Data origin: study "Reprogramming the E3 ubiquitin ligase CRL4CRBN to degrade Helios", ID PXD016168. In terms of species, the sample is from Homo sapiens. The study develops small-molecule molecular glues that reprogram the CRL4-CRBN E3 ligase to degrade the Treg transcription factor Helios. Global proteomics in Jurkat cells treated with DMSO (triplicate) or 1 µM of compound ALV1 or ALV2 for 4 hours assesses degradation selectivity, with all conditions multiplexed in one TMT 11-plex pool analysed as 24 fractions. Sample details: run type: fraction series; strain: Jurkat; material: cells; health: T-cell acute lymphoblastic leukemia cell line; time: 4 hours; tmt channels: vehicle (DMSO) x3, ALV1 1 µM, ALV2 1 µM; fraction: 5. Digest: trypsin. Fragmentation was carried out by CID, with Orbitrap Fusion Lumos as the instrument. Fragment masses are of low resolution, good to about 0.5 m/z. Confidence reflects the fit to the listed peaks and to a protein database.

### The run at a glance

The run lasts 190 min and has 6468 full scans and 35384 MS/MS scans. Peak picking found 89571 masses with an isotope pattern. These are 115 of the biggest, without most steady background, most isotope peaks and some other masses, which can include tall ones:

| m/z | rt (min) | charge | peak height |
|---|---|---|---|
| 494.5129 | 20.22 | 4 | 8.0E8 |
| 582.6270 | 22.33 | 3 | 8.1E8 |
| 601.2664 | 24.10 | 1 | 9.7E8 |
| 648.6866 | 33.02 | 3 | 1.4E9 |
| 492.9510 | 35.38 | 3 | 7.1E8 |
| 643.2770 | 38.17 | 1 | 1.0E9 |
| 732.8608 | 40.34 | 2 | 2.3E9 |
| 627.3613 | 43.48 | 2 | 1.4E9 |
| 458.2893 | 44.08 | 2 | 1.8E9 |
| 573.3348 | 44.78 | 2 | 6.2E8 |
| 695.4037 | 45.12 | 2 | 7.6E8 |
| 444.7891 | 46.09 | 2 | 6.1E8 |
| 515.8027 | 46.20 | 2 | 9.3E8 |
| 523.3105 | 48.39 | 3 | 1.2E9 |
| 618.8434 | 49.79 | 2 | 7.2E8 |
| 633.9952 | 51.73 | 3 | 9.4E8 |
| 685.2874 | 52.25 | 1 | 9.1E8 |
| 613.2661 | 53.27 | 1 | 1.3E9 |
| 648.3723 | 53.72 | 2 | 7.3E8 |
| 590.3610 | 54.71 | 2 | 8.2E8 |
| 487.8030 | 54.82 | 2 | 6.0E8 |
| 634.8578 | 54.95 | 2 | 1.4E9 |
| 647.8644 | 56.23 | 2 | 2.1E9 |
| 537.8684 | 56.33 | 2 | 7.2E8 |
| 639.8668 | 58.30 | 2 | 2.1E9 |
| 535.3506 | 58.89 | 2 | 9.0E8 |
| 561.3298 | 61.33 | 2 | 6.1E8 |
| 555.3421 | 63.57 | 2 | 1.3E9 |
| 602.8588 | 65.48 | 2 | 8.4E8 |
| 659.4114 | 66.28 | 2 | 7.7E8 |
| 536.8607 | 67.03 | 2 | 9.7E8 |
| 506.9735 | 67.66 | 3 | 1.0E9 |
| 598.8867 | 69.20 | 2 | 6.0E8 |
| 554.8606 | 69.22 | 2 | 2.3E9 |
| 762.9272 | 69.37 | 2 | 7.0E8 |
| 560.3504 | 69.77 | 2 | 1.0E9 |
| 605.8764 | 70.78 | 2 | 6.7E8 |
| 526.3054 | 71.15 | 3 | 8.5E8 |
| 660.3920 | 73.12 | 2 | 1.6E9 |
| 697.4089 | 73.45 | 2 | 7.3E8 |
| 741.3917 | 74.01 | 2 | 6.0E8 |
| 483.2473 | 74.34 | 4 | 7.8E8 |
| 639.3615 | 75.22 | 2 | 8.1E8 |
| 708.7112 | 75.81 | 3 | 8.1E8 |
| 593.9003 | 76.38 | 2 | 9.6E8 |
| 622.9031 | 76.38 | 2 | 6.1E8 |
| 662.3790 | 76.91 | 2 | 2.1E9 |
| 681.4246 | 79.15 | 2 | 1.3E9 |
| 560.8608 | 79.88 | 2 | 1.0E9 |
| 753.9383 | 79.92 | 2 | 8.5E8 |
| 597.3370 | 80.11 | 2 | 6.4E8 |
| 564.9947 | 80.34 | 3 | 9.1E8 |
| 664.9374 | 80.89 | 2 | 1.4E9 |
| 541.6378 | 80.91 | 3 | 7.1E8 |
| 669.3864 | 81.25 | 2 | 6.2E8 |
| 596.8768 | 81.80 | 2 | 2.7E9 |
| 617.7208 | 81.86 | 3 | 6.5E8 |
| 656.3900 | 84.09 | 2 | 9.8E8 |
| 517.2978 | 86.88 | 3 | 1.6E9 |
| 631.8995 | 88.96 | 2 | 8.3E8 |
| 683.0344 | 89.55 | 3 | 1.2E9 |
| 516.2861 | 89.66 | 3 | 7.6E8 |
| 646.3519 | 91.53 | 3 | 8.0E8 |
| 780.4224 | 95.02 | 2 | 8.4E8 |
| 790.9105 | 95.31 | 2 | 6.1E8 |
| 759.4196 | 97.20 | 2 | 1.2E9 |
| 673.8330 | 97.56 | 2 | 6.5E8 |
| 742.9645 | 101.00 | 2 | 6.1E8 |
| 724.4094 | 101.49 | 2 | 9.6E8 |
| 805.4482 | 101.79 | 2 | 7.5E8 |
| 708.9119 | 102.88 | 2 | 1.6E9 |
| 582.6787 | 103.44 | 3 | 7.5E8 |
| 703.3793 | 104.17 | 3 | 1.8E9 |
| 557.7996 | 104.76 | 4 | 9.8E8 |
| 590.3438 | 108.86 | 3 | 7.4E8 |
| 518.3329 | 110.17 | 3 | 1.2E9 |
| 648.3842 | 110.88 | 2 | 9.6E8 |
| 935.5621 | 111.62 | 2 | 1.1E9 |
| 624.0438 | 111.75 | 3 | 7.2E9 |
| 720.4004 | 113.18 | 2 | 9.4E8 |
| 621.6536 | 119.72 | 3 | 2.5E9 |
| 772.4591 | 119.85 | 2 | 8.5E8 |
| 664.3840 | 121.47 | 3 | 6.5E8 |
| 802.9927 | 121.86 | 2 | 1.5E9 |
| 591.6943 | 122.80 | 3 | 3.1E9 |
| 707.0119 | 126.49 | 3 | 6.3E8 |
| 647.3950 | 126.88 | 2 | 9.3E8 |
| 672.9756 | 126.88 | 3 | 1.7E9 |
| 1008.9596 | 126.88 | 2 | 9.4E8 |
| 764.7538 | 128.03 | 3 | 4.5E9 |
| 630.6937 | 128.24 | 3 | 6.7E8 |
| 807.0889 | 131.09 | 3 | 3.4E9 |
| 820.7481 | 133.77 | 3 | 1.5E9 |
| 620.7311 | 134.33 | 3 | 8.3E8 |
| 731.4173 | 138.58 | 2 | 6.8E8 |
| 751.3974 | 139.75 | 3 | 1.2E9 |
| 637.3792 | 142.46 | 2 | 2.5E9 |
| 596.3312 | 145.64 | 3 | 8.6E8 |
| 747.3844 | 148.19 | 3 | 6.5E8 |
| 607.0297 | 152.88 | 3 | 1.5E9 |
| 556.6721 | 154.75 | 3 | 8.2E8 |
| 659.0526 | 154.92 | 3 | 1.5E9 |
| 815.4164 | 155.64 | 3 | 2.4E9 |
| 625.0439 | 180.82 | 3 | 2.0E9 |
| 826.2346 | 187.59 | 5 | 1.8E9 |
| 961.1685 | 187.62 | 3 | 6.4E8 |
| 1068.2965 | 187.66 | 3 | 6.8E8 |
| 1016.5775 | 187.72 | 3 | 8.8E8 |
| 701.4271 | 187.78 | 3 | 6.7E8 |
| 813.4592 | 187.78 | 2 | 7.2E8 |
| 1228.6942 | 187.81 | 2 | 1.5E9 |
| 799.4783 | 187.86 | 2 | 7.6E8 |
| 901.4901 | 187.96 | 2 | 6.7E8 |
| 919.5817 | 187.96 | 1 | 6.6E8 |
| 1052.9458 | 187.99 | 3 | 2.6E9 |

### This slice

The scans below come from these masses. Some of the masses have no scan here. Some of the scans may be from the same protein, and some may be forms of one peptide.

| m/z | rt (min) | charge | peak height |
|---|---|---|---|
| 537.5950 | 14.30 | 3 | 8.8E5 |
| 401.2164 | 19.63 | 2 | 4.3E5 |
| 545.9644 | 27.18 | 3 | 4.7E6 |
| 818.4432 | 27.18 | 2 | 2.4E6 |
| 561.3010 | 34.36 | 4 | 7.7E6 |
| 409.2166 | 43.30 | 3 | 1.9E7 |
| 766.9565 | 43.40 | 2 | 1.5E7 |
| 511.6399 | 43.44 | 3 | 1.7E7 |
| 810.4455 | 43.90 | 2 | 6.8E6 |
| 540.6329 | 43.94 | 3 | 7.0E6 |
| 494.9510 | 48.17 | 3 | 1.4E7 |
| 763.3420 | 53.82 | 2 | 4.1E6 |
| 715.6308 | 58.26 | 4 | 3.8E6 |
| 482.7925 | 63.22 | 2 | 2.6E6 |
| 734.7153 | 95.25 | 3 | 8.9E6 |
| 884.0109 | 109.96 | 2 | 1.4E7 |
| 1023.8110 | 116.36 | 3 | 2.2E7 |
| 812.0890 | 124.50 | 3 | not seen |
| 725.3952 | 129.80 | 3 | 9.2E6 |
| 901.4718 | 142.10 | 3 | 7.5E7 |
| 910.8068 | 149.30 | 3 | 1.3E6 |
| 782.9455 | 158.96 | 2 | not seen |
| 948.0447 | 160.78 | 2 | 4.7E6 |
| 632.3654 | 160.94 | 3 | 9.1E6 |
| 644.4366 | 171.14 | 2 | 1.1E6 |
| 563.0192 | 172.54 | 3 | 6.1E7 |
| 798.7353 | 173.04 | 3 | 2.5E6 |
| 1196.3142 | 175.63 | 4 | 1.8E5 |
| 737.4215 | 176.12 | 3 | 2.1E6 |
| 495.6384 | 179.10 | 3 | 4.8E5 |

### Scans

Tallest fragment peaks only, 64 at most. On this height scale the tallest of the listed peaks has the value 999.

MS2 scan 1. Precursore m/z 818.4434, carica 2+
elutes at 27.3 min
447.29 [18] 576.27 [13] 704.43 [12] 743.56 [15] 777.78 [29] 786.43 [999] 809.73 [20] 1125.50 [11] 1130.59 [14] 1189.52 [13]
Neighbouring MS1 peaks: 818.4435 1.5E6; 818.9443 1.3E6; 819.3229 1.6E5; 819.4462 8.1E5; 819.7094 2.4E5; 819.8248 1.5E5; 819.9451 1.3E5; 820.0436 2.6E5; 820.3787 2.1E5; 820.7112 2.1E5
Suggested sequence: [TMT6plex]-M[Oxidation]ENQALQEAK[TMT6plex] [0.90]
Assigned peaks: {"447.29": "y(2)", "576.27": "y(3)", "704.43": "y(4)", "1189.52": "b(8)"}

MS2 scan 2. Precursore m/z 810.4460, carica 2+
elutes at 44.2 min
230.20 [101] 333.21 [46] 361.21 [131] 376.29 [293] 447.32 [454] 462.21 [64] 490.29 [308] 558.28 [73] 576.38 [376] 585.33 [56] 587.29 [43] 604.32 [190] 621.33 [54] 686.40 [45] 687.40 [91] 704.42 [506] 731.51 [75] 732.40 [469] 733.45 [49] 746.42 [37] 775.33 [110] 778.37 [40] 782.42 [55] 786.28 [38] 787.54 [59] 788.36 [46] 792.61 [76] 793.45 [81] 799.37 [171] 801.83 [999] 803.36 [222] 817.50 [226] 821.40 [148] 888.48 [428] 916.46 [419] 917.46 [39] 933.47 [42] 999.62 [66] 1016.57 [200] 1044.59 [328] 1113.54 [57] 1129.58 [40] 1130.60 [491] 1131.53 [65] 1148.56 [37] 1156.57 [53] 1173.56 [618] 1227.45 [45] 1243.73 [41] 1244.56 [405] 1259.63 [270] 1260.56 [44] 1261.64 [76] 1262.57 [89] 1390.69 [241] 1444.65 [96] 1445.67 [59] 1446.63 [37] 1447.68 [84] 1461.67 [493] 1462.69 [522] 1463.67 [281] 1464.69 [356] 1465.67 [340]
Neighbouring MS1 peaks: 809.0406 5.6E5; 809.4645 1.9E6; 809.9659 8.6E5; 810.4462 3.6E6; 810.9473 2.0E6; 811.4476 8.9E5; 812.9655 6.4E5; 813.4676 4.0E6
Relative to scan 1, the neutral mass is about 15.99 Da lighter. Recurring here: that scan's y(2), y(3) and y(4). Shifted by that mass: that scan's b(8) to 1173.56.
Suggested sequence: [TMT6plex]-MENQALQEAK[TMT6plex] [0.99]
Assigned peaks: {"376.29": "y(1)", "447.32": "y(2)", "576.38": "y(3)", "704.42": "y(4)", "817.50": "y(5)", "888.48": "y(6)", "1016.57": "y(7)", "1130.60": "y(8)", "1259.63": "y(9)", "361.21": "b(1)", "490.29": "b(2)", "604.32": "b(3)", "732.40": "b(4)", "803.36": "b(5)", "916.46": "b(6)", "1044.59": "b(7)", "1173.56": "b(8)", "1244.56": "b(9)", "558.28": "y(3)-H2O", "686.40": "y(4)-H2O", "687.40": "y(4)-NH3", "999.62": "y(7)-NH3", "1113.54": "y(8)-NH3", "621.33": "y(9)-H2O++", "587.29": "b(3)-NH3", "786.28": "b(5)-NH3", "1156.57": "b(8)-NH3", "333.21": "a(1)", "462.21": "a(2)", "775.33": "a(5)", "801.83": "precursor-H2O++", "733.45": "b(4) M+1", "917.46": "b(6) M+1", "1131.53": "y(8) M+1", "1260.56": "y(9) M+1"}

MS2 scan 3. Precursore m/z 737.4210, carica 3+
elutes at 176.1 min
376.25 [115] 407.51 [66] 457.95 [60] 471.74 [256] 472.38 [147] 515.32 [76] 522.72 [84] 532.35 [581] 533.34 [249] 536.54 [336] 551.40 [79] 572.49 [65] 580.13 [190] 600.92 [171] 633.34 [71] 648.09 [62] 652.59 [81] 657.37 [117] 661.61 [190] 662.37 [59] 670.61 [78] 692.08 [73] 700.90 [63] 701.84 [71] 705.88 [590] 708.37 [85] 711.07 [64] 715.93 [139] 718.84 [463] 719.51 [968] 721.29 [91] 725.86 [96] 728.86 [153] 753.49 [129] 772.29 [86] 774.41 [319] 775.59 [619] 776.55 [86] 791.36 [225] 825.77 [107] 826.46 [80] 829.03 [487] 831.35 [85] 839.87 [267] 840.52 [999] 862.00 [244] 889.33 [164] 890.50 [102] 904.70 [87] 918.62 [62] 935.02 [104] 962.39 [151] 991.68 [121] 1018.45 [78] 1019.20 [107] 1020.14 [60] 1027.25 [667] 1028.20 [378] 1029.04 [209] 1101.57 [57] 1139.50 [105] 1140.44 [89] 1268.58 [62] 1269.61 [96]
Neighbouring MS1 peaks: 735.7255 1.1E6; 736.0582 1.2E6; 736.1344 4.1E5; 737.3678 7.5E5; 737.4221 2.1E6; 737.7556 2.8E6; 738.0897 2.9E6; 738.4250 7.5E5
Suggested sequence: [TMT6plex]-LK[TMT6plex]LEESYDLEPFLR [0.99]
Assigned peaks: {"532.35": "y(4)", "774.41": "y(6)", "889.33": "y(7)", "1139.50": "y(9)", "1268.58": "y(10)", "407.51": "b(3)++", "471.74": "b(4)++", "536.54": "b(5)++", "580.13": "b(6)++", "718.84": "b(8)++", "775.59": "b(9)++", "839.87": "b(10)++", "962.39": "b(12)++", "1018.45": "b(13)++", "515.32": "y(4)-NH3", "652.59": "b(7)-H2O++", "661.61": "b(7)++ or y(5)", "533.34": "y(4) M+1", "890.50": "y(7) M+1", "1140.44": "y(9) M+1"}

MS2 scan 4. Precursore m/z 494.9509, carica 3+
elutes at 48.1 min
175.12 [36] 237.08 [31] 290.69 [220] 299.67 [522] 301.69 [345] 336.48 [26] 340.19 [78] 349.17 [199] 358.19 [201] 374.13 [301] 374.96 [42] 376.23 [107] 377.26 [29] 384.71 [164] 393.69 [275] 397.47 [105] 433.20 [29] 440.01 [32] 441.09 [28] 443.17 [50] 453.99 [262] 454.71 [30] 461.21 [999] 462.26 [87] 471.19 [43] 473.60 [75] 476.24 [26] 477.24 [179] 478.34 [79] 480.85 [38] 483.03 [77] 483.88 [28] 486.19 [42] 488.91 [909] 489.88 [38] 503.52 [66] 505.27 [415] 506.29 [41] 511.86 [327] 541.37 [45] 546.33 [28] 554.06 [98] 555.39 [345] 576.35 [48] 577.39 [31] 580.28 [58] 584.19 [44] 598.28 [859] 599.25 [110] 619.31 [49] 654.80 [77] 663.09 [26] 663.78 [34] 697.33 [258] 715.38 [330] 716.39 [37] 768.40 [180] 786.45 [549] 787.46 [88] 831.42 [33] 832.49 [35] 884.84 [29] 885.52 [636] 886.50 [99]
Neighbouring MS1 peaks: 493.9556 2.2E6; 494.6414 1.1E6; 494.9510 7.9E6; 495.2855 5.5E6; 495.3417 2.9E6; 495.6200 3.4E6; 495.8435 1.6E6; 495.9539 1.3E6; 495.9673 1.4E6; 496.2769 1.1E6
Suggested sequence: [TMT6plex]-AGFPLAVHSGAAR [0.99]
Assigned peaks: {"175.12": "y(1)", "374.13": "y(4)", "461.21": "y(5)", "598.28": "y(6)", "299.67": "y(6)++", "697.33": "y(7)", "349.17": "y(7)++", "768.40": "y(8)", "358.19": "b(2)", "505.27": "b(3)", "301.69": "b(4)++", "715.38": "b(5)", "786.45": "b(6)", "393.69": "b(6)++", "885.52": "b(7)", "511.86": "b(8)++", "555.39": "b(9)++", "619.31": "b(11)++", "654.80": "b(12)++", "580.28": "y(6)-H2O", "290.69": "y(6)-H2O++", "477.24": "a(3)", "384.71": "y(8)++ or b(6)-H2O++", "488.91": "precursor-H2O+++", "374.96": "y(4) M+1", "462.26": "y(5) M+1", "506.29": "b(3) M+1", "599.25": "y(6) M+1", "716.39": "b(5) M+1", "787.46": "b(6) M+1", "886.50": "b(7) M+1"}

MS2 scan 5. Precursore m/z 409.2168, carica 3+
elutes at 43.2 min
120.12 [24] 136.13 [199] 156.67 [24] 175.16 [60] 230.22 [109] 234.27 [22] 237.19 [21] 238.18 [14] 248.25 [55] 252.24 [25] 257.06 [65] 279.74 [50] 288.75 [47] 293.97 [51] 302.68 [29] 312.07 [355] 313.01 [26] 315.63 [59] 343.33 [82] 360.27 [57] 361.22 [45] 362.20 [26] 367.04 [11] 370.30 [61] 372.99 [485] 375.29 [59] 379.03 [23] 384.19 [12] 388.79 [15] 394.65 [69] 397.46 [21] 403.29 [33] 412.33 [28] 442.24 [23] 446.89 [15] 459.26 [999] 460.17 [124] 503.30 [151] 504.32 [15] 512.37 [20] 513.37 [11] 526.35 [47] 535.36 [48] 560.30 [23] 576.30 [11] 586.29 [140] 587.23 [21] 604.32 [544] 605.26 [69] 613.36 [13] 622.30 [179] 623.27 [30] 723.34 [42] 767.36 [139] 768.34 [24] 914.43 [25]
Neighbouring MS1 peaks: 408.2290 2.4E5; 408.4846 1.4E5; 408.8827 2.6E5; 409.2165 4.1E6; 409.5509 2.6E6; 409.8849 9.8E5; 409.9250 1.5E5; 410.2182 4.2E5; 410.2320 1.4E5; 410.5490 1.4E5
Suggested sequence: [TMT6plex]-IC[Carbamidomethyl]TYFHR [0.99]
Assigned peaks: {"175.16": "y(1)", "156.67": "y(2)++", "459.26": "y(3)", "230.22": "y(3)++", "622.30": "y(4)", "723.34": "y(5)", "343.33": "b(1)", "503.30": "b(2)", "604.32": "b(3)", "767.36": "b(4)", "914.43": "b(5)", "526.35": "b(6)++", "586.29": "b(3)-H2O", "375.29": "b(4)-H2O++", "312.07": "y(2) or y(4)++", "120.12": "immonium F", "136.13": "immonium Y", "460.17": "y(3) M+1", "504.32": "b(2) M+1", "587.23": "b(3)-H2O M+1", "623.27": "y(4) M+1", "768.34": "b(4) M+1"}

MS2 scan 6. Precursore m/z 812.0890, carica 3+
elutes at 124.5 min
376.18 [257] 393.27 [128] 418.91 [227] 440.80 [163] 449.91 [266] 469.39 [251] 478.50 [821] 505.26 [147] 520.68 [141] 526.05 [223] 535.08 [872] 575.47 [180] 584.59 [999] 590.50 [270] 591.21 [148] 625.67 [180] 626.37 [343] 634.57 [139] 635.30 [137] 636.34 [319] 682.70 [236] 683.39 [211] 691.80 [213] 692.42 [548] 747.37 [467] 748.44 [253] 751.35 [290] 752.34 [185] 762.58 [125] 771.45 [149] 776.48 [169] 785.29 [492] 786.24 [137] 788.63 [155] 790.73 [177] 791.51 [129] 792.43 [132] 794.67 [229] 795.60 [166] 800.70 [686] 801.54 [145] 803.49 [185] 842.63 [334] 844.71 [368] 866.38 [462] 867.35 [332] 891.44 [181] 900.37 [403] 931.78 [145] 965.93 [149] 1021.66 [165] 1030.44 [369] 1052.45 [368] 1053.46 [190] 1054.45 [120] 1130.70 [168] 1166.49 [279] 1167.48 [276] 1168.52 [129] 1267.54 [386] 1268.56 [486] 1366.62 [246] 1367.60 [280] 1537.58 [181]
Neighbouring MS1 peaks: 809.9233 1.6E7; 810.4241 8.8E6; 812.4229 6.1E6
Suggested sequence: no reliable match

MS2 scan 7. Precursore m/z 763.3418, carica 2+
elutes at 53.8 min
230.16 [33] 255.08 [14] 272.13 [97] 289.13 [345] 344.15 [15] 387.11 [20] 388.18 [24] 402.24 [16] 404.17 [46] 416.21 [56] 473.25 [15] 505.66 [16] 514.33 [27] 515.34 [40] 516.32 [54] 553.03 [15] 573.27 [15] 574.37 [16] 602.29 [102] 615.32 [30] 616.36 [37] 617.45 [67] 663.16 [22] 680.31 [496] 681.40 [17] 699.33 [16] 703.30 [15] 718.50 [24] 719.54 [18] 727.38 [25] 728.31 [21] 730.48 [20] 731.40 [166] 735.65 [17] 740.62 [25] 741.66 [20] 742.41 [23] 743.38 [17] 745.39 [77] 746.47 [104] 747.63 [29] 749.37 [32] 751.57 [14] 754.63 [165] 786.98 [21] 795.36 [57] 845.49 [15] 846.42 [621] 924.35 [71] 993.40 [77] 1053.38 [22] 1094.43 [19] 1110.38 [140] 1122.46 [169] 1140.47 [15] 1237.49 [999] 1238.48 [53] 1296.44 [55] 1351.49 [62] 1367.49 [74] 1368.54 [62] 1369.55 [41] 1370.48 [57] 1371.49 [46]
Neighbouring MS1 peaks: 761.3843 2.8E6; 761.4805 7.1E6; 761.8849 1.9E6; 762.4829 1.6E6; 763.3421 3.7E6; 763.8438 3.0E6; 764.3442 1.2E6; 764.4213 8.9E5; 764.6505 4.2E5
Suggested sequence: [TMT6plex]-WGEEDFEDNR [0.99]
Assigned peaks: {"289.13": "y(2)", "404.17": "y(3)", "680.31": "y(5)", "795.36": "y(6)", "924.35": "y(7)", "1053.38": "y(8)", "1110.38": "y(9)", "416.21": "b(1)", "473.25": "b(2)", "602.29": "b(3)", "731.40": "b(4)", "846.42": "b(5)", "993.40": "b(6)", "1122.46": "b(7)", "1237.49": "b(8)", "1351.49": "b(9)", "272.13": "y(2)-NH3", "515.34": "y(4)-H2O", "516.32": "y(4)-NH3", "663.16": "y(5)-NH3", "388.18": "a(1)", "754.63": "precursor-H2O++", "681.40": "y(5) M+1", "1238.48": "b(8) M+1"}

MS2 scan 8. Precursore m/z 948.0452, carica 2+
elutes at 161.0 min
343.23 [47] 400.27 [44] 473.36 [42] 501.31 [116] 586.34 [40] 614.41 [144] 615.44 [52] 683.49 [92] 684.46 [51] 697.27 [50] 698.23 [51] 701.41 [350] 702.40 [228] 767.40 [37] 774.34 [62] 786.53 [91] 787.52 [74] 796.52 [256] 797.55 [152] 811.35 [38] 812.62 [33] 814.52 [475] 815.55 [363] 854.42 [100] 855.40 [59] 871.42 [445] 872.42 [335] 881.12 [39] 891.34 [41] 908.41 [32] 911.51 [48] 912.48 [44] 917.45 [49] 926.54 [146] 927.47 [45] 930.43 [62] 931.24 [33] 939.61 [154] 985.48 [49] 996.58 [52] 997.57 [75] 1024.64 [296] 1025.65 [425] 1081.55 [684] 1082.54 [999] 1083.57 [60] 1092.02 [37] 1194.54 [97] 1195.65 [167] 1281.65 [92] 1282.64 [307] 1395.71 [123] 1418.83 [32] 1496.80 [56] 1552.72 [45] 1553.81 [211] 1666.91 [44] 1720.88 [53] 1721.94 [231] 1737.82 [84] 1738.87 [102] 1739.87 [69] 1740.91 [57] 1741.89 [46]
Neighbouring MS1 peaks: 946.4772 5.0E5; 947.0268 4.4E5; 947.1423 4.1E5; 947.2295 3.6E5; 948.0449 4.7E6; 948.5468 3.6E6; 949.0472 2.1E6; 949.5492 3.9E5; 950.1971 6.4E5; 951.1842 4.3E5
Suggested sequence: [TMT6plex]-LGTLSLPLPPAQTSDR [0.99]
Assigned peaks: {"774.34": "y(7)", "871.42": "y(8)", "1081.55": "y(10)", "1194.54": "y(11)", "1281.65": "y(12)", "1552.72": "y(15)", "343.23": "b(1)", "400.27": "b(2)", "501.31": "b(3)", "614.41": "b(4)", "701.41": "b(5)", "814.52": "b(6)", "911.51": "b(7)", "1024.64": "b(8)", "1720.88": "b(15)", "854.42": "y(8)-NH3", "683.49": "b(5)-H2O", "796.52": "b(6)-H2O", "473.36": "a(3)", "586.34": "a(4)", "786.53": "a(6)", "996.58": "a(8)", "615.44": "b(4) M+1", "684.46": "b(5)-H2O M+1", "797.55": "b(6)-H2O M+1", "855.40": "y(8)-NH3 M+1"}

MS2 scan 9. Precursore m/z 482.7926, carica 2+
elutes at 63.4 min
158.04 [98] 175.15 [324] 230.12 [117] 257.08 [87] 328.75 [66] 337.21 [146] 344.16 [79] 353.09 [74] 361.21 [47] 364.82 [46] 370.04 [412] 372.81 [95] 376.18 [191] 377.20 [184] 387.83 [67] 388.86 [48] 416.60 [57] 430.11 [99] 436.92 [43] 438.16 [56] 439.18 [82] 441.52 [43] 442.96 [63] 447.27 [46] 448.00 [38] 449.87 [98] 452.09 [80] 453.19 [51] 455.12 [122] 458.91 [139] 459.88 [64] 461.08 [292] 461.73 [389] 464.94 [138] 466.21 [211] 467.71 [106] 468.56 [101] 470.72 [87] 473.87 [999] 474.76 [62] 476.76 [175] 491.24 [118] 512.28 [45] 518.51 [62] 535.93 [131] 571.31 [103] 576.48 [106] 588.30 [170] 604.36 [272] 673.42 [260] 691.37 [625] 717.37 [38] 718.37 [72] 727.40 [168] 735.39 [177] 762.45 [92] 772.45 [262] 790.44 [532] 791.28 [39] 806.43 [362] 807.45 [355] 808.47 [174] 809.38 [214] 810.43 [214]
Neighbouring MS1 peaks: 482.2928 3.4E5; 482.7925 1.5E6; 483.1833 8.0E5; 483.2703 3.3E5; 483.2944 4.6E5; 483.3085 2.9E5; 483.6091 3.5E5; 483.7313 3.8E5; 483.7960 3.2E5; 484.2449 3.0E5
Suggested sequence: [TMT6plex]-FGGISVR [0.90]
Assigned peaks: {"175.15": "y(1)", "361.21": "y(3)", "588.30": "y(6)", "377.20": "b(1)", "491.24": "b(3)", "604.36": "b(4)", "691.37": "b(5)", "790.44": "b(6)", "158.04": "y(1)-NH3", "344.16": "y(3)-NH3", "571.31": "y(6)-NH3", "673.42": "b(5)-H2O", "772.45": "b(6)-H2O", "762.45": "a(6)", "473.87": "precursor-H2O++", "791.28": "b(6) M+1"}

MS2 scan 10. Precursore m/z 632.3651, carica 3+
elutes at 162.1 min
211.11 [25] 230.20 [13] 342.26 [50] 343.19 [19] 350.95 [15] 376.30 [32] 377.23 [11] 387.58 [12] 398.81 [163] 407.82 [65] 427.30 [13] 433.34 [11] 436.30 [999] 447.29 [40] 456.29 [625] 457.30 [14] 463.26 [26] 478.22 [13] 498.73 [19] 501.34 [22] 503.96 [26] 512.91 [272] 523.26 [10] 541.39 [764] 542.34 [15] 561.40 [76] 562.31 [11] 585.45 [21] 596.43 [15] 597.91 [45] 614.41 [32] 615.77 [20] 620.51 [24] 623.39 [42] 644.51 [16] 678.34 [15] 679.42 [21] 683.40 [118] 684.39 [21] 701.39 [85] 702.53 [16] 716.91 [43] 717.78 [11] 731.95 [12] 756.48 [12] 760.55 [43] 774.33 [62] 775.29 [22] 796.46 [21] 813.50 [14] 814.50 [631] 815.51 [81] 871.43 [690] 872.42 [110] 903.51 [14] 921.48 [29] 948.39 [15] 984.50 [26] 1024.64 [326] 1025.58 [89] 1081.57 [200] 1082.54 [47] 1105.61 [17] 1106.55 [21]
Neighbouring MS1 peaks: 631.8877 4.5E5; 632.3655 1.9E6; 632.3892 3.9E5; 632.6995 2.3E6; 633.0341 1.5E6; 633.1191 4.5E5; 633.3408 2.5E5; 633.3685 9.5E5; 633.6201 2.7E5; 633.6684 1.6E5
The same neutral mass as scan 8, at another charge. The peaks in common include that scan's b(3), b(4), b(5), b(6), b(8), y(7), y(8) and y(10).
Suggested sequence: [TMT6plex]-LGTLSLPLPPAQTSDR [0.99]
Assigned peaks: {"774.33": "y(7)", "871.43": "y(8)", "436.30": "y(8)++", "984.50": "y(9)", "1081.57": "y(10)", "541.39": "y(10)++", "597.91": "y(11)++", "501.34": "b(3)", "614.41": "b(4)", "701.39": "b(5)", "814.50": "b(6)", "456.29": "b(7)++", "1024.64": "b(8)", "512.91": "b(8)++", "561.40": "b(9)++", "683.40": "b(5)-H2O", "796.46": "b(6)-H2O", "503.96": "b(8)-H2O++", "684.39": "b(5)-H2O M+1", "702.53": "b(5) M+1", "775.29": "y(7) M+1", "815.51": "b(6) M+1", "872.42": "y(8) M+1", "1025.58": "b(8) M+1", "1082.54": "y(10) M+1"}

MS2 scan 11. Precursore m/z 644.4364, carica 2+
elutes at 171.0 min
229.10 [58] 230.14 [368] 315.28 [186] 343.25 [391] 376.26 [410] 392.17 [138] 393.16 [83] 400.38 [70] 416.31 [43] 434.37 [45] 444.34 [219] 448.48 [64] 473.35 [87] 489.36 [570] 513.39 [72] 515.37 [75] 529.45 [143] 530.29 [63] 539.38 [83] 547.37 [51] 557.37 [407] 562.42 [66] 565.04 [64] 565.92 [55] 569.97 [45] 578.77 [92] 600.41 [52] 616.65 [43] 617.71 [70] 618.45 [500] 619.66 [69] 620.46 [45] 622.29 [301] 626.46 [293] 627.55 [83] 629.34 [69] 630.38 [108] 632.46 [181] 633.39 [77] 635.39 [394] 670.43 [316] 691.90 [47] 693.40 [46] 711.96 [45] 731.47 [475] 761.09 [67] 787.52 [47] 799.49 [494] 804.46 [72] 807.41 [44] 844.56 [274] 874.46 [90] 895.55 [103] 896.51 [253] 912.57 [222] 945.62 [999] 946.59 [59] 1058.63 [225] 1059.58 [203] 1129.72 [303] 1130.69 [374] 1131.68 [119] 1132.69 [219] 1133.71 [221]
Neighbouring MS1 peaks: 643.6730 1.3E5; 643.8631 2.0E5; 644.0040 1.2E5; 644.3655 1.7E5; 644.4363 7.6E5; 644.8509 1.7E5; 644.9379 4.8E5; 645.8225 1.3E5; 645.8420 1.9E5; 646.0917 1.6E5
Suggested sequence: [TMT6plex]-ITLLELK[TMT6plex] [0.99]
Assigned peaks: {"376.26": "y(1)", "489.36": "y(2)", "618.45": "y(3)", "731.47": "y(4)", "844.56": "y(5)", "945.62": "y(6)", "473.35": "y(6)++", "343.25": "b(1)", "444.34": "b(2)", "557.37": "b(3)", "670.43": "b(4)", "799.49": "b(5)", "912.57": "b(6)", "600.41": "y(3)-H2O", "539.38": "b(3)-H2O", "315.28": "a(1)", "416.31": "a(2)", "529.45": "a(3)", "635.39": "precursor-H2O++", "946.59": "y(6) M+1"}

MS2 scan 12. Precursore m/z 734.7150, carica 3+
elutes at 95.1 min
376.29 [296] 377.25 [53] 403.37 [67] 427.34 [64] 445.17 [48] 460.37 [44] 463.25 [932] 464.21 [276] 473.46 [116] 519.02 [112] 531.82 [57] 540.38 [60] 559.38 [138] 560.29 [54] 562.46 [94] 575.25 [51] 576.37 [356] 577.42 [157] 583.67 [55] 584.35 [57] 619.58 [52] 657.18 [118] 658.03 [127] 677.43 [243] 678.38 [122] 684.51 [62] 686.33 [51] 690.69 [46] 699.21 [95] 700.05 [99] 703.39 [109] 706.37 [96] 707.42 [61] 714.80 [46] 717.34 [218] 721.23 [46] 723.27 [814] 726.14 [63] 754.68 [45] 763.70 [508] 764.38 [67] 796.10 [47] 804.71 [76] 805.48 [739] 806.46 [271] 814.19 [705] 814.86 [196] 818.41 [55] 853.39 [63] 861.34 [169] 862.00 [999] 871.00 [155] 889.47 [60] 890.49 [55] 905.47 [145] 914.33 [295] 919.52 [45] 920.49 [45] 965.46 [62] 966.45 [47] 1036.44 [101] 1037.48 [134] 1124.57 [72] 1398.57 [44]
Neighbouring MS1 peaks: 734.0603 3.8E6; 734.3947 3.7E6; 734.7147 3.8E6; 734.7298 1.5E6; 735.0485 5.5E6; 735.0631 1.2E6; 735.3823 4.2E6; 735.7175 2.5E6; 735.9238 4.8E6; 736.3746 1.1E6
Suggested sequence: [TMT6plex]-ETVFVC[Carbamidomethyl]ASC[Carbamidomethyl]NQTLSK[TMT6plex] [0.99]
Assigned peaks: {"376.29": "y(1)", "463.25": "y(2)", "576.37": "y(3)", "677.43": "y(4)", "919.52": "y(6)", "540.38": "y(7)++", "619.58": "y(9)++", "706.37": "b(4)", "965.46": "b(6)", "1036.44": "b(7)", "519.02": "b(7)++", "562.46": "b(8)++", "763.70": "b(11)++", "814.19": "b(12)++", "861.34": "b(13)-H2O++", "559.38": "b(3) or y(3)-NH3", "699.21": "y(10)++ or b(10)++", "805.48": "y(5) or b(5)", "377.25": "y(1) M+1", "464.21": "y(2) M+1", "577.42": "y(3) M+1", "678.38": "y(4) M+1", "966.45": "b(6) M+1"}

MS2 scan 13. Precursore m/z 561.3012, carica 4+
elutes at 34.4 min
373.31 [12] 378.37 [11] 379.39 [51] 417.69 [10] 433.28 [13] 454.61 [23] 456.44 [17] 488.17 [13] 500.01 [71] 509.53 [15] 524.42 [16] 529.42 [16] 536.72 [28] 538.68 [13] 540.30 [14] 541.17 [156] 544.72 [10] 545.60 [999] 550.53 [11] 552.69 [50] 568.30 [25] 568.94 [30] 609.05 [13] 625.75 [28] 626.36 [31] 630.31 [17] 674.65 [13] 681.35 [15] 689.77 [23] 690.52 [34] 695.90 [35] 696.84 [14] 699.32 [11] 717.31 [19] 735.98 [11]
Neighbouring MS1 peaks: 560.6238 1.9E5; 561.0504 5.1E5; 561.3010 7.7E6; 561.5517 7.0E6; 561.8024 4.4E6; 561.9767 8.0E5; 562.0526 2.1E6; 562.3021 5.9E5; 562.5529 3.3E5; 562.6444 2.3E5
Suggested sequence: [TMT6plex]-WLTSM[Oxidation]QDHSRPPQGK[TMT6plex] [0.99]
Assigned peaks: {"500.01": "y(7)++", "568.30": "y(8)++", "625.75": "y(9)++", "689.77": "y(10)++", "545.60": "b(7)-H2O++"}

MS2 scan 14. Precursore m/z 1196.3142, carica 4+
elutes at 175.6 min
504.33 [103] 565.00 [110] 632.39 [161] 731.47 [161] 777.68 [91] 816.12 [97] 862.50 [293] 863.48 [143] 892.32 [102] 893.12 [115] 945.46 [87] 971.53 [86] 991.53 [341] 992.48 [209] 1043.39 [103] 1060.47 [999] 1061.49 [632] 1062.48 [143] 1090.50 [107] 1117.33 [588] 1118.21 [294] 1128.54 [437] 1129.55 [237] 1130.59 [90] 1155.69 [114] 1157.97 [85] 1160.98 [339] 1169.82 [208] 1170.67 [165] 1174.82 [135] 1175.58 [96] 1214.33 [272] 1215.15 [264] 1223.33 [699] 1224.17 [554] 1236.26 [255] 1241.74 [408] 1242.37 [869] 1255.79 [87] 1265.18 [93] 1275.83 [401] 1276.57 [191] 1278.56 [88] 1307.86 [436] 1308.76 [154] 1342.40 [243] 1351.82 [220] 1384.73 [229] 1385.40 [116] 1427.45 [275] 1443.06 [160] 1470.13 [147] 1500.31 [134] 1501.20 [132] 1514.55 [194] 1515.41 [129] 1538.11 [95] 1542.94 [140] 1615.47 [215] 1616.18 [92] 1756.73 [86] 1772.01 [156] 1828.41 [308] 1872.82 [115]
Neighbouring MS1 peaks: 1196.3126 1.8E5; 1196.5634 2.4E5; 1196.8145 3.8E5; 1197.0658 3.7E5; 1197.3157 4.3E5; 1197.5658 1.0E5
Suggested sequence: [TMT6plex]-NLNMENDPNNEEIDEVTHPN[Deamidated]GNYDTELQALHEMVQQK[TMT6plex] [0.90]
Assigned peaks: {"504.33": "y(2)", "632.39": "y(3)", "731.47": "y(4)", "862.50": "y(5)", "991.53": "y(6)", "1128.54": "y(7)", "565.00": "y(7)++", "1241.74": "y(8)", "1117.33": "y(17)++", "1174.82": "y(18)++", "1223.33": "y(19)++", "1342.40": "y(21)++", "1090.50": "y(26)+++", "945.46": "b(6)", "1060.47": "b(7)", "1514.55": "b(11)", "1169.82": "b(18)++", "1275.83": "b(20)++", "1500.31": "b(24)++", "1615.47": "b(26)++", "1307.86": "b(32)+++", "1043.39": "b(7)-NH3", "1160.98": "b(18)-H2O++ or b(18)-NH3++", "1443.06": "b(23)++ or y(35)+++", "1756.73": "b(13) or y(28)++", "863.48": "y(5) M+1", "992.48": "y(6) M+1", "1061.49": "b(7) M+1", "1515.41": "b(11) M+1"}

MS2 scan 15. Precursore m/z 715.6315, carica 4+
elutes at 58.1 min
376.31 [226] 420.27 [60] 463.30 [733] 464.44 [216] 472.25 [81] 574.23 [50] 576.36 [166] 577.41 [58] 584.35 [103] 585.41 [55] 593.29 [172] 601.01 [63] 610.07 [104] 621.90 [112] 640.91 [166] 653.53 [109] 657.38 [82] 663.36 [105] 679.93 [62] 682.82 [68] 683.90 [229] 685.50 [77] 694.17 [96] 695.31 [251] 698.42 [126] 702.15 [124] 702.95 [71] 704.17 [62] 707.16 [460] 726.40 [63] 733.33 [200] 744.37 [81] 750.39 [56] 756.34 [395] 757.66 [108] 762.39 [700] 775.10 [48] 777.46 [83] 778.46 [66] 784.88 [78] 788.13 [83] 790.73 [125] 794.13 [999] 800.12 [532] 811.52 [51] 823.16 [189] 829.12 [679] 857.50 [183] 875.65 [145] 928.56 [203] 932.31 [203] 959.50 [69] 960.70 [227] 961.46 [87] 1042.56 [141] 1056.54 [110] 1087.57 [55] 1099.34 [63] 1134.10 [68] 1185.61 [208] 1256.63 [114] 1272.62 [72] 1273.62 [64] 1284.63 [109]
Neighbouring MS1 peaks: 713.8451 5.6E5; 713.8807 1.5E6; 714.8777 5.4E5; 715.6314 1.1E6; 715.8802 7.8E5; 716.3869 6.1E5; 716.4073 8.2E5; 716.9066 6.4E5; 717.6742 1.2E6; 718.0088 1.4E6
Suggested sequence: [TMT6plex]-HAHLSQTTLSGGQSDLGYNSLSK[TMT6plex] [0.99]
Assigned peaks: {"376.31": "y(1)", "463.30": "y(2)", "576.36": "y(3)", "663.36": "y(4)", "777.46": "y(5)", "928.56": "y(16)++", "610.07": "b(9)++", "653.53": "b(10)++", "875.65": "b(15)++", "932.31": "b(16)++", "621.90": "b(16)+++", "960.70": "b(17)++", "640.91": "b(17)+++", "695.31": "b(18)+++", "1099.34": "b(19)++", "733.33": "b(19)+++", "762.39": "b(20)+++", "800.12": "b(21)+++", "829.12": "b(22)+++", "420.27": "b(2)-H2O", "1087.57": "b(8)-H2O", "464.44": "y(2) M+1", "577.41": "y(3) M+1"}

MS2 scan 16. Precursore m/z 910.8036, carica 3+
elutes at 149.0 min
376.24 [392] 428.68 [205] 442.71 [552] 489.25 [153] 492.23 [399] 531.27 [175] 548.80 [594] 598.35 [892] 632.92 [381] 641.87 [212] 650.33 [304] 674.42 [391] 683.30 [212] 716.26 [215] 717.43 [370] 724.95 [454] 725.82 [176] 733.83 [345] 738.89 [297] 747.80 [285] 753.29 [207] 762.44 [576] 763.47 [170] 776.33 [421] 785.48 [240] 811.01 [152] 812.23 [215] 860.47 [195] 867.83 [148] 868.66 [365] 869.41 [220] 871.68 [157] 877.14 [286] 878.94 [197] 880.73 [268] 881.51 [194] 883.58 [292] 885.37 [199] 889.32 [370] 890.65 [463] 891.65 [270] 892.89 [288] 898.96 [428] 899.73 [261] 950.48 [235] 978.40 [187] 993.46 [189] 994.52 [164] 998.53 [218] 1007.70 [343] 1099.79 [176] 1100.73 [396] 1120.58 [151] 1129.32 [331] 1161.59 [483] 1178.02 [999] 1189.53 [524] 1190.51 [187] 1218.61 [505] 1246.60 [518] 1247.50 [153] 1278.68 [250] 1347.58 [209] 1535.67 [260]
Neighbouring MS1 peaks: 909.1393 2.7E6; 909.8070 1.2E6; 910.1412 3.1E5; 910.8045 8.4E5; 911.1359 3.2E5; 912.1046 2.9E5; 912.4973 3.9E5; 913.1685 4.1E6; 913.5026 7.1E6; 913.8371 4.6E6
Suggested sequence: [TMT6plex]-EYQPHVIVSTTGPNPFTTLT[Formyl]DR [0.40]; [TMT6plex]-EYQPHVIVSTTGPNPFTT[Formyl]LTDR [0.20]; [TMT6plex]-EYQPHVIVSTTGPNPFT[Formyl]TLTDR [0.15]; [TMT6plex]-EYQPHVIVSTT[Formyl]GPNPFTTLTDR [0.10]
Assigned peaks (first sequence): {"978.40": "y(8)", "1189.53": "y(10)", "1246.60": "y(11)", "1347.58": "y(12)", "674.42": "y(12)++", "724.95": "y(13)++", "1535.67": "y(14)", "650.33": "b(3)", "442.71": "b(5)++", "492.23": "b(6)++", "548.80": "b(7)++", "598.35": "b(8)++", "641.87": "b(9)++", "877.14": "b(14)++", "1278.68": "b(21)++", "762.44": "b(12)-H2O++", "811.01": "b(13)-H2O++", "1190.51": "y(10) M+1", "1247.50": "y(11) M+1"}

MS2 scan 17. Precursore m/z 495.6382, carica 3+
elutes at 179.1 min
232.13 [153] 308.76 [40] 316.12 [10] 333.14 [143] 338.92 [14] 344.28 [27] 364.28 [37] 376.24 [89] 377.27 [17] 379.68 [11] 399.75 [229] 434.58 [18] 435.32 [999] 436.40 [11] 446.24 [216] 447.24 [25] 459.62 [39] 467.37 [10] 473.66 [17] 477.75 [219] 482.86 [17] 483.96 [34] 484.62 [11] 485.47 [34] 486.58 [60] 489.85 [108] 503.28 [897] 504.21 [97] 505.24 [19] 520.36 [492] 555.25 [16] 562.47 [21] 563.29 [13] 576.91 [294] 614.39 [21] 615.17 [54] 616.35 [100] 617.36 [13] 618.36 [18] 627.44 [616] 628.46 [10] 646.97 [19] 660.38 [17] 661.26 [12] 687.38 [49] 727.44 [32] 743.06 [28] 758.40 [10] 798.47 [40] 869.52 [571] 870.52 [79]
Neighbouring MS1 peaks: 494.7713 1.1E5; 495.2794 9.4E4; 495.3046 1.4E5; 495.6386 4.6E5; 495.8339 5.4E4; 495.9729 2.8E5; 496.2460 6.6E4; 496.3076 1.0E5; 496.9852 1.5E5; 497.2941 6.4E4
Suggested sequence: [TMT6plex]-GVIDLAALGITGR [0.99]
Assigned peaks: {"232.13": "y(2)", "333.14": "y(3)", "446.24": "y(4)", "503.28": "y(5)", "616.35": "y(6)", "308.76": "y(6)++", "687.38": "y(7)", "344.28": "y(7)++", "758.40": "y(8)", "614.39": "b(4)", "727.44": "b(5)", "798.47": "b(6)", "399.75": "b(6)++", "869.52": "b(7)", "435.32": "b(7)++", "520.36": "b(9)++", "576.91": "b(10)++", "627.44": "b(11)++", "489.85": "precursor-H2O+++", "447.24": "y(4) M+1", "504.21": "y(5) M+1", "617.36": "y(6) M+1", "870.52": "b(7) M+1"}

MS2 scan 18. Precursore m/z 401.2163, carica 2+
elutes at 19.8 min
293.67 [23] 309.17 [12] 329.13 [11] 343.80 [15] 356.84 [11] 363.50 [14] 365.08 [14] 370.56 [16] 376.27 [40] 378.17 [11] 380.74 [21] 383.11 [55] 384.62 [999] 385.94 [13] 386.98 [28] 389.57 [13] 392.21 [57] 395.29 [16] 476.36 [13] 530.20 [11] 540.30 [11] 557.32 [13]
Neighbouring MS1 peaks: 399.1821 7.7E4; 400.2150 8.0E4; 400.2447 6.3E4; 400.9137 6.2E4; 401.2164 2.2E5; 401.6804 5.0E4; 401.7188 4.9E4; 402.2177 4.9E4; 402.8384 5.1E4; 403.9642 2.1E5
Suggested sequence: unassigned

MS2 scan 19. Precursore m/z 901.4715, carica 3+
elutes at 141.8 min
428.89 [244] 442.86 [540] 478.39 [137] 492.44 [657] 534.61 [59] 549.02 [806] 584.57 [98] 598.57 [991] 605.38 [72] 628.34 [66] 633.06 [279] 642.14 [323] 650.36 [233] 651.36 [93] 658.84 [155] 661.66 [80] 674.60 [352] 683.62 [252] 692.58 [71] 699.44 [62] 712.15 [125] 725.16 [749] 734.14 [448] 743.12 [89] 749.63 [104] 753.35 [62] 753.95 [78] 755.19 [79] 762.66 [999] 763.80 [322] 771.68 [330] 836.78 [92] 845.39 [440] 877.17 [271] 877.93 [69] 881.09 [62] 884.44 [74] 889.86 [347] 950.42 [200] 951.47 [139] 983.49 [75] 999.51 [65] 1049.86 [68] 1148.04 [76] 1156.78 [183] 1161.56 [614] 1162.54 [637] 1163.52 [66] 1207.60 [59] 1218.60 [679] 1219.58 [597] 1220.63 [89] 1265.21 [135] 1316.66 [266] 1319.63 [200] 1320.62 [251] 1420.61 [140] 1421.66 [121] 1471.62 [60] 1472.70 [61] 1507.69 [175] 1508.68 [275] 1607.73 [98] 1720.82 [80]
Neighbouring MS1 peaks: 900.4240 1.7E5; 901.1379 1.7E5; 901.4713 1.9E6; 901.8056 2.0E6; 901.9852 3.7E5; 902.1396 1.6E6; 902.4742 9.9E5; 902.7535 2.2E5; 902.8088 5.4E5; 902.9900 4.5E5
Suggested sequence: [TMT6plex]-EYQPHVIVSTTGPNPFTTLTDR [0.99]
Assigned peaks: {"605.38": "y(5)", "950.42": "y(8)", "1161.56": "y(10)", "1218.60": "y(11)", "1319.63": "y(12)", "1420.61": "y(13)", "1507.69": "y(14)", "650.36": "b(3)", "884.44": "b(5)", "442.86": "b(5)++", "983.49": "b(6)", "492.44": "b(6)++", "549.02": "b(7)++", "598.57": "b(8)++", "642.14": "b(9)++", "692.58": "b(10)++", "743.12": "b(11)++", "771.68": "b(12)++", "877.17": "b(14)++", "999.51": "b(16)++", "1049.86": "b(17)++", "1156.78": "b(19)++", "1207.60": "b(20)++", "762.66": "b(12)-H2O++", "651.36": "b(3) M+1", "951.47": "y(8) M+1", "1219.58": "y(11) M+1", "1421.66": "y(13) M+1"}

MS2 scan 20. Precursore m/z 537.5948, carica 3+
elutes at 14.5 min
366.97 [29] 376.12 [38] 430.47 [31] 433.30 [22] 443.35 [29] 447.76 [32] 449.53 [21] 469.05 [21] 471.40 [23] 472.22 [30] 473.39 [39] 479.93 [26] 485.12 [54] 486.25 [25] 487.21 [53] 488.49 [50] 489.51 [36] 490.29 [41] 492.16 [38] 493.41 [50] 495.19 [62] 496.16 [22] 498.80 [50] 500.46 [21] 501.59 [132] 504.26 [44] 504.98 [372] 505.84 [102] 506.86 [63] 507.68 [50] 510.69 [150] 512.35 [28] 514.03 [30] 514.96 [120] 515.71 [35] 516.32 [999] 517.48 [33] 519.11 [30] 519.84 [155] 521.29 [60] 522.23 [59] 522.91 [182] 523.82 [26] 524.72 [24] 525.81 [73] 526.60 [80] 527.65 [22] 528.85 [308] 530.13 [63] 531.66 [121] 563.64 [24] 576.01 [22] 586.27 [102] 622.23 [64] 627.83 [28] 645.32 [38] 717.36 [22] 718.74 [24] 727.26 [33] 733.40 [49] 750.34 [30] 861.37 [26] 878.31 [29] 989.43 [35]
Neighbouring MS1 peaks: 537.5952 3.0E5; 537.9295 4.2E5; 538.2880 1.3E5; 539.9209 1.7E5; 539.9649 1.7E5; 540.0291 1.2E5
Suggested sequence: [TMT6plex]-NGNAFQQHYM[Oxidation]R [0.99]
Assigned peaks: {"485.12": "y(3)", "622.23": "y(4)", "750.34": "y(5)", "878.31": "y(6)", "586.27": "b(4)", "733.40": "b(5)", "861.37": "b(6)", "989.43": "b(7)", "531.66": "precursor-H2O+++"}

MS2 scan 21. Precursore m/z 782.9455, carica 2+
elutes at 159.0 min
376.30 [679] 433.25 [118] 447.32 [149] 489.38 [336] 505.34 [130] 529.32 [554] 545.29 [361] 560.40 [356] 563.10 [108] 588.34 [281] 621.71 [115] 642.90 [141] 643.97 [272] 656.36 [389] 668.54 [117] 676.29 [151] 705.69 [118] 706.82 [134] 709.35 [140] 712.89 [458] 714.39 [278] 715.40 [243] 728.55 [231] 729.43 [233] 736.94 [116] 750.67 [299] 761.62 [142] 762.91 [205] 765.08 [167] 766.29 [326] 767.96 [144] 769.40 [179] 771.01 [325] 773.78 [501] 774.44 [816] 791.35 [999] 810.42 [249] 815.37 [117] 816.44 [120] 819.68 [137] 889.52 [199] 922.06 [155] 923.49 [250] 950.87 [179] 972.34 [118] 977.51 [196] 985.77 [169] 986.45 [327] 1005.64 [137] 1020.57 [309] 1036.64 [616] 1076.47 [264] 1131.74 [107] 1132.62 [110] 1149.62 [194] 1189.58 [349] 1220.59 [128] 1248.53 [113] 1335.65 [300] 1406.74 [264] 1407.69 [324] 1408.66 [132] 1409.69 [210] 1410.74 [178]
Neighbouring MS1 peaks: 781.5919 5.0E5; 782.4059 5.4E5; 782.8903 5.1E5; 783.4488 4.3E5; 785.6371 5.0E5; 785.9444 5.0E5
Suggested sequence: [TMT6plex]-SVEMDWVLK[TMT6plex] [0.99]
Assigned peaks: {"376.30": "y(1)", "489.38": "y(2)", "588.34": "y(3)", "774.44": "y(4)", "889.52": "y(5)", "1020.57": "y(6)", "1149.62": "y(7)", "1248.53": "y(8)", "545.29": "b(3)", "676.29": "b(4)", "791.35": "b(5)", "977.51": "b(6)", "1076.47": "b(7)", "1189.58": "b(8)", "773.78": "precursor-H2O++"}

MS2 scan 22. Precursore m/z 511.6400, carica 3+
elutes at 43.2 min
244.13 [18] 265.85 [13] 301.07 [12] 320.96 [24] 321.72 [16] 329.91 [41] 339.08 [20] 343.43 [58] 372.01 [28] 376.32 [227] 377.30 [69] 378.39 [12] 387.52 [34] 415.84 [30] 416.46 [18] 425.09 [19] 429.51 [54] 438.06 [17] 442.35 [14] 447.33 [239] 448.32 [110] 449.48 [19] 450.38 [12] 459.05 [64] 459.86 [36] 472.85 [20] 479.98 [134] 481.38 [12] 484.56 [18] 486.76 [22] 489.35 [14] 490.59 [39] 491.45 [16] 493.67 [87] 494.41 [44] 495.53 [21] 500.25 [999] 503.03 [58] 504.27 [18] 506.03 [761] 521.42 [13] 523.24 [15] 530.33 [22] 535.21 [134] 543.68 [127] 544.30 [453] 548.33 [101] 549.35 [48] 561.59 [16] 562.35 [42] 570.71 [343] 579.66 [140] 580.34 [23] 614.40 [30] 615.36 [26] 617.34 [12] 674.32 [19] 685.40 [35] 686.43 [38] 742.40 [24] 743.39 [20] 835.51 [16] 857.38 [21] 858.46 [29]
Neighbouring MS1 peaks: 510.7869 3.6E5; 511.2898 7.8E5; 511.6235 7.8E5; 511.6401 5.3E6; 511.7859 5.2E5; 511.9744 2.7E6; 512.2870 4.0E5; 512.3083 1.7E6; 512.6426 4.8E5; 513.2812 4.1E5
Suggested sequence: [TMT6plex]-LVTAAGDQTAK[TMT6plex] [0.99]
Assigned peaks: {"376.32": "y(1)", "447.33": "y(2)", "548.33": "y(3)", "614.40": "b(4)", "685.40": "b(5)", "742.40": "b(6)", "372.01": "b(6)++", "493.67": "b(8)++", "579.66": "b(10)++", "530.33": "y(3)-H2O", "570.71": "b(10)-H2O++", "543.68": "b(9)++ or b(3)", "506.03": "precursor-H2O+++", "377.30": "y(1) M+1", "549.35": "y(3) M+1"}

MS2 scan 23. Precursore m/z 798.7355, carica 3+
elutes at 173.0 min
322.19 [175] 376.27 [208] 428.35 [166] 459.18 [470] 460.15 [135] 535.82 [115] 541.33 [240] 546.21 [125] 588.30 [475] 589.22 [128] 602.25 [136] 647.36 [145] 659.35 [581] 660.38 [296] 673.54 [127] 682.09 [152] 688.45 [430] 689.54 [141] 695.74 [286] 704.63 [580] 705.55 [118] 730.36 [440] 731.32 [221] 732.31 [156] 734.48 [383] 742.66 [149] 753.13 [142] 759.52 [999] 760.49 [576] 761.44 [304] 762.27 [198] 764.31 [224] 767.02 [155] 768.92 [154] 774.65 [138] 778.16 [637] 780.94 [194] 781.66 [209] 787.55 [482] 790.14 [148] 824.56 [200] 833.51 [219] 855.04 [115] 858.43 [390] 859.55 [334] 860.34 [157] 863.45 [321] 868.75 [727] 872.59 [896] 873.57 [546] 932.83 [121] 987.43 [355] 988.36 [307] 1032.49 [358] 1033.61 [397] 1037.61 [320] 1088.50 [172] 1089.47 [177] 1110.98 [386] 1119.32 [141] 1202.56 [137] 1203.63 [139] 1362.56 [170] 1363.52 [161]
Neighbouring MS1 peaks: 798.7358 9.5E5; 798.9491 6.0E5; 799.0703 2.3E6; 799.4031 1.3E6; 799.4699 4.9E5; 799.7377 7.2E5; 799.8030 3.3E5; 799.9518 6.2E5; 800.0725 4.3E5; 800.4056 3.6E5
Suggested sequence: [TMT6plex]-VVLFALC[Carbamidomethyl]C[Carbamidomethyl]NTEQAAEHFR [0.99]
Assigned peaks: {"322.19": "y(2)", "459.18": "y(3)", "588.30": "y(4)", "659.35": "y(5)", "730.36": "y(6)", "858.43": "y(7)", "987.43": "y(8)", "1088.50": "y(9)", "1202.56": "y(10)", "602.25": "y(10)++", "1362.56": "y(11)", "682.09": "y(11)++", "546.21": "y(13)+++", "1033.61": "y(17)++", "428.35": "b(2)", "541.33": "b(3)", "688.45": "b(4)", "759.52": "b(5)", "872.59": "b(6)", "1032.49": "b(7)", "704.63": "b(10)++", "768.92": "b(11)++", "868.75": "b(13)++", "1110.98": "b(17)++", "535.82": "y(9)-H2O++", "460.15": "y(3) M+1", "589.22": "y(4) M+1", "660.38": "y(5) M+1", "689.54": "b(4) M+1", "731.32": "y(6) M+1", "760.49": "b(5) M+1", "873.57": "b(6) M+1", "1363.52": "y(11) M+1"}

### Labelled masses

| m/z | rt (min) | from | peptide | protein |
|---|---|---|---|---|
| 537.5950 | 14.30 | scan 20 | [TMT6plex]-NGNAFQQHYM[Oxidation]R | POGZ |
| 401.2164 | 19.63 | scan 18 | unknown | - |
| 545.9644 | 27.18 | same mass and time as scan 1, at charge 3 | [TMT6plex]-M[Oxidation]ENQALQEAK[TMT6plex] | ARFGEF1 |
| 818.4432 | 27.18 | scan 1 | [TMT6plex]-M[Oxidation]ENQALQEAK[TMT6plex] | ARFGEF1 |
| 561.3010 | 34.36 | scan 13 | [TMT6plex]-WLTSM[Oxidation]QDHSRPPQGK[TMT6plex] | GEMIN5 |
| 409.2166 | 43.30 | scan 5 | [TMT6plex]-IC[Carbamidomethyl]TYFHR | DTL |
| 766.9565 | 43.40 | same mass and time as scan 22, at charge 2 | [TMT6plex]-LVTAAGDQTAK[TMT6plex] | DTL |
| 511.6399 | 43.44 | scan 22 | [TMT6plex]-LVTAAGDQTAK[TMT6plex] | DTL |
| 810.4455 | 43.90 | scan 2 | [TMT6plex]-MENQALQEAK[TMT6plex] | ARFGEF1 |
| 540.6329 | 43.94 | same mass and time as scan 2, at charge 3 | [TMT6plex]-MENQALQEAK[TMT6plex] | ARFGEF1 |
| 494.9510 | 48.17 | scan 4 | [TMT6plex]-AGFPLAVHSGAAR | PECR |
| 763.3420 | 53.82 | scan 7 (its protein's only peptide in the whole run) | [TMT6plex]-WGEEDFEDNR | DEPDC1B (rests on one peptide) |
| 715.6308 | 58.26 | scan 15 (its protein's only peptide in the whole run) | [TMT6plex]-HAHLSQTTLSGGQSDLGYNSLSK[TMT6plex] | DENND4A (rests on one peptide) |
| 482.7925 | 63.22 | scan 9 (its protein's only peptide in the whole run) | [TMT6plex]-FGGISVR | NUDT6 (rests on one peptide) |
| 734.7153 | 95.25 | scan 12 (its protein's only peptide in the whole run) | [TMT6plex]-ETVFVC[Carbamidomethyl]ASC[Carbamidomethyl]NQTLSK[TMT6plex] | ZFYVE27 (rests on one peptide) |
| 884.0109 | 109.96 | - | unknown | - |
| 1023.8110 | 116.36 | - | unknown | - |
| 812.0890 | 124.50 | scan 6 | unknown | - |
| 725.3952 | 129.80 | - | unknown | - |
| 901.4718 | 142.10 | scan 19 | [TMT6plex]-EYQPHVIVSTTGPNPFTTLTDR | ADD1 |
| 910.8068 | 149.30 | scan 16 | [TMT6plex]-EYQPHVIVSTTGPNPFTTLT[Formyl]DR (site uncertain) | ADD1 |
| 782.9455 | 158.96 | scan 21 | [TMT6plex]-SVEMDWVLK[TMT6plex] | HNRNPH2 |
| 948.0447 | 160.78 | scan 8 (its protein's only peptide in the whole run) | [TMT6plex]-LGTLSLPLPPAQTSDR | POLR1E (rests on one peptide) |
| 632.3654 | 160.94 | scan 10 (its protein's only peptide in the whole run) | [TMT6plex]-LGTLSLPLPPAQTSDR | POLR1E (rests on one peptide) |
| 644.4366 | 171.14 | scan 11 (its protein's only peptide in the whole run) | [TMT6plex]-ITLLELK[TMT6plex] | THAP5 (rests on one peptide) |
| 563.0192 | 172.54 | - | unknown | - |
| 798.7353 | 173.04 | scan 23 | [TMT6plex]-VVLFALC[Carbamidomethyl]C[Carbamidomethyl]NTEQAAEHFR | POGZ |
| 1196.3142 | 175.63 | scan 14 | [TMT6plex]-NLNMENDPNNEEIDEVTHPN[Deamidated]GNYDTELQALHEMVQQK[TMT6plex] | PIK3R4 |
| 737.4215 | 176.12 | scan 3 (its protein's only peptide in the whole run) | [TMT6plex]-LK[TMT6plex]LEESYDLEPFLR | SERPINB8 (rests on one peptide) |
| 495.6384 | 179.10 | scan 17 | [TMT6plex]-GVIDLAALGITGR | PIK3R4 |

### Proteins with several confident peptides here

- Scans 5 and 22: 2 peptides of Denticleless protein homolog (DTL, Q9NZJ0). These scans cover residues 113-123 and 709-715 of its 730 residues.
- Scans 14 and 17: 2 peptides of Phosphoinositide 3-kinase regulatory subunit 4 (PIK3R4, Q99570). These scans cover residues 504-540 and 817-829 of its 1358 residues.
- Scans 20 and 23: 2 peptides of Pogo transposable element with ZNF domain (POGZ, Q7Z3K3). These scans cover residues 630-640 and 980-997 of its 1410 residues.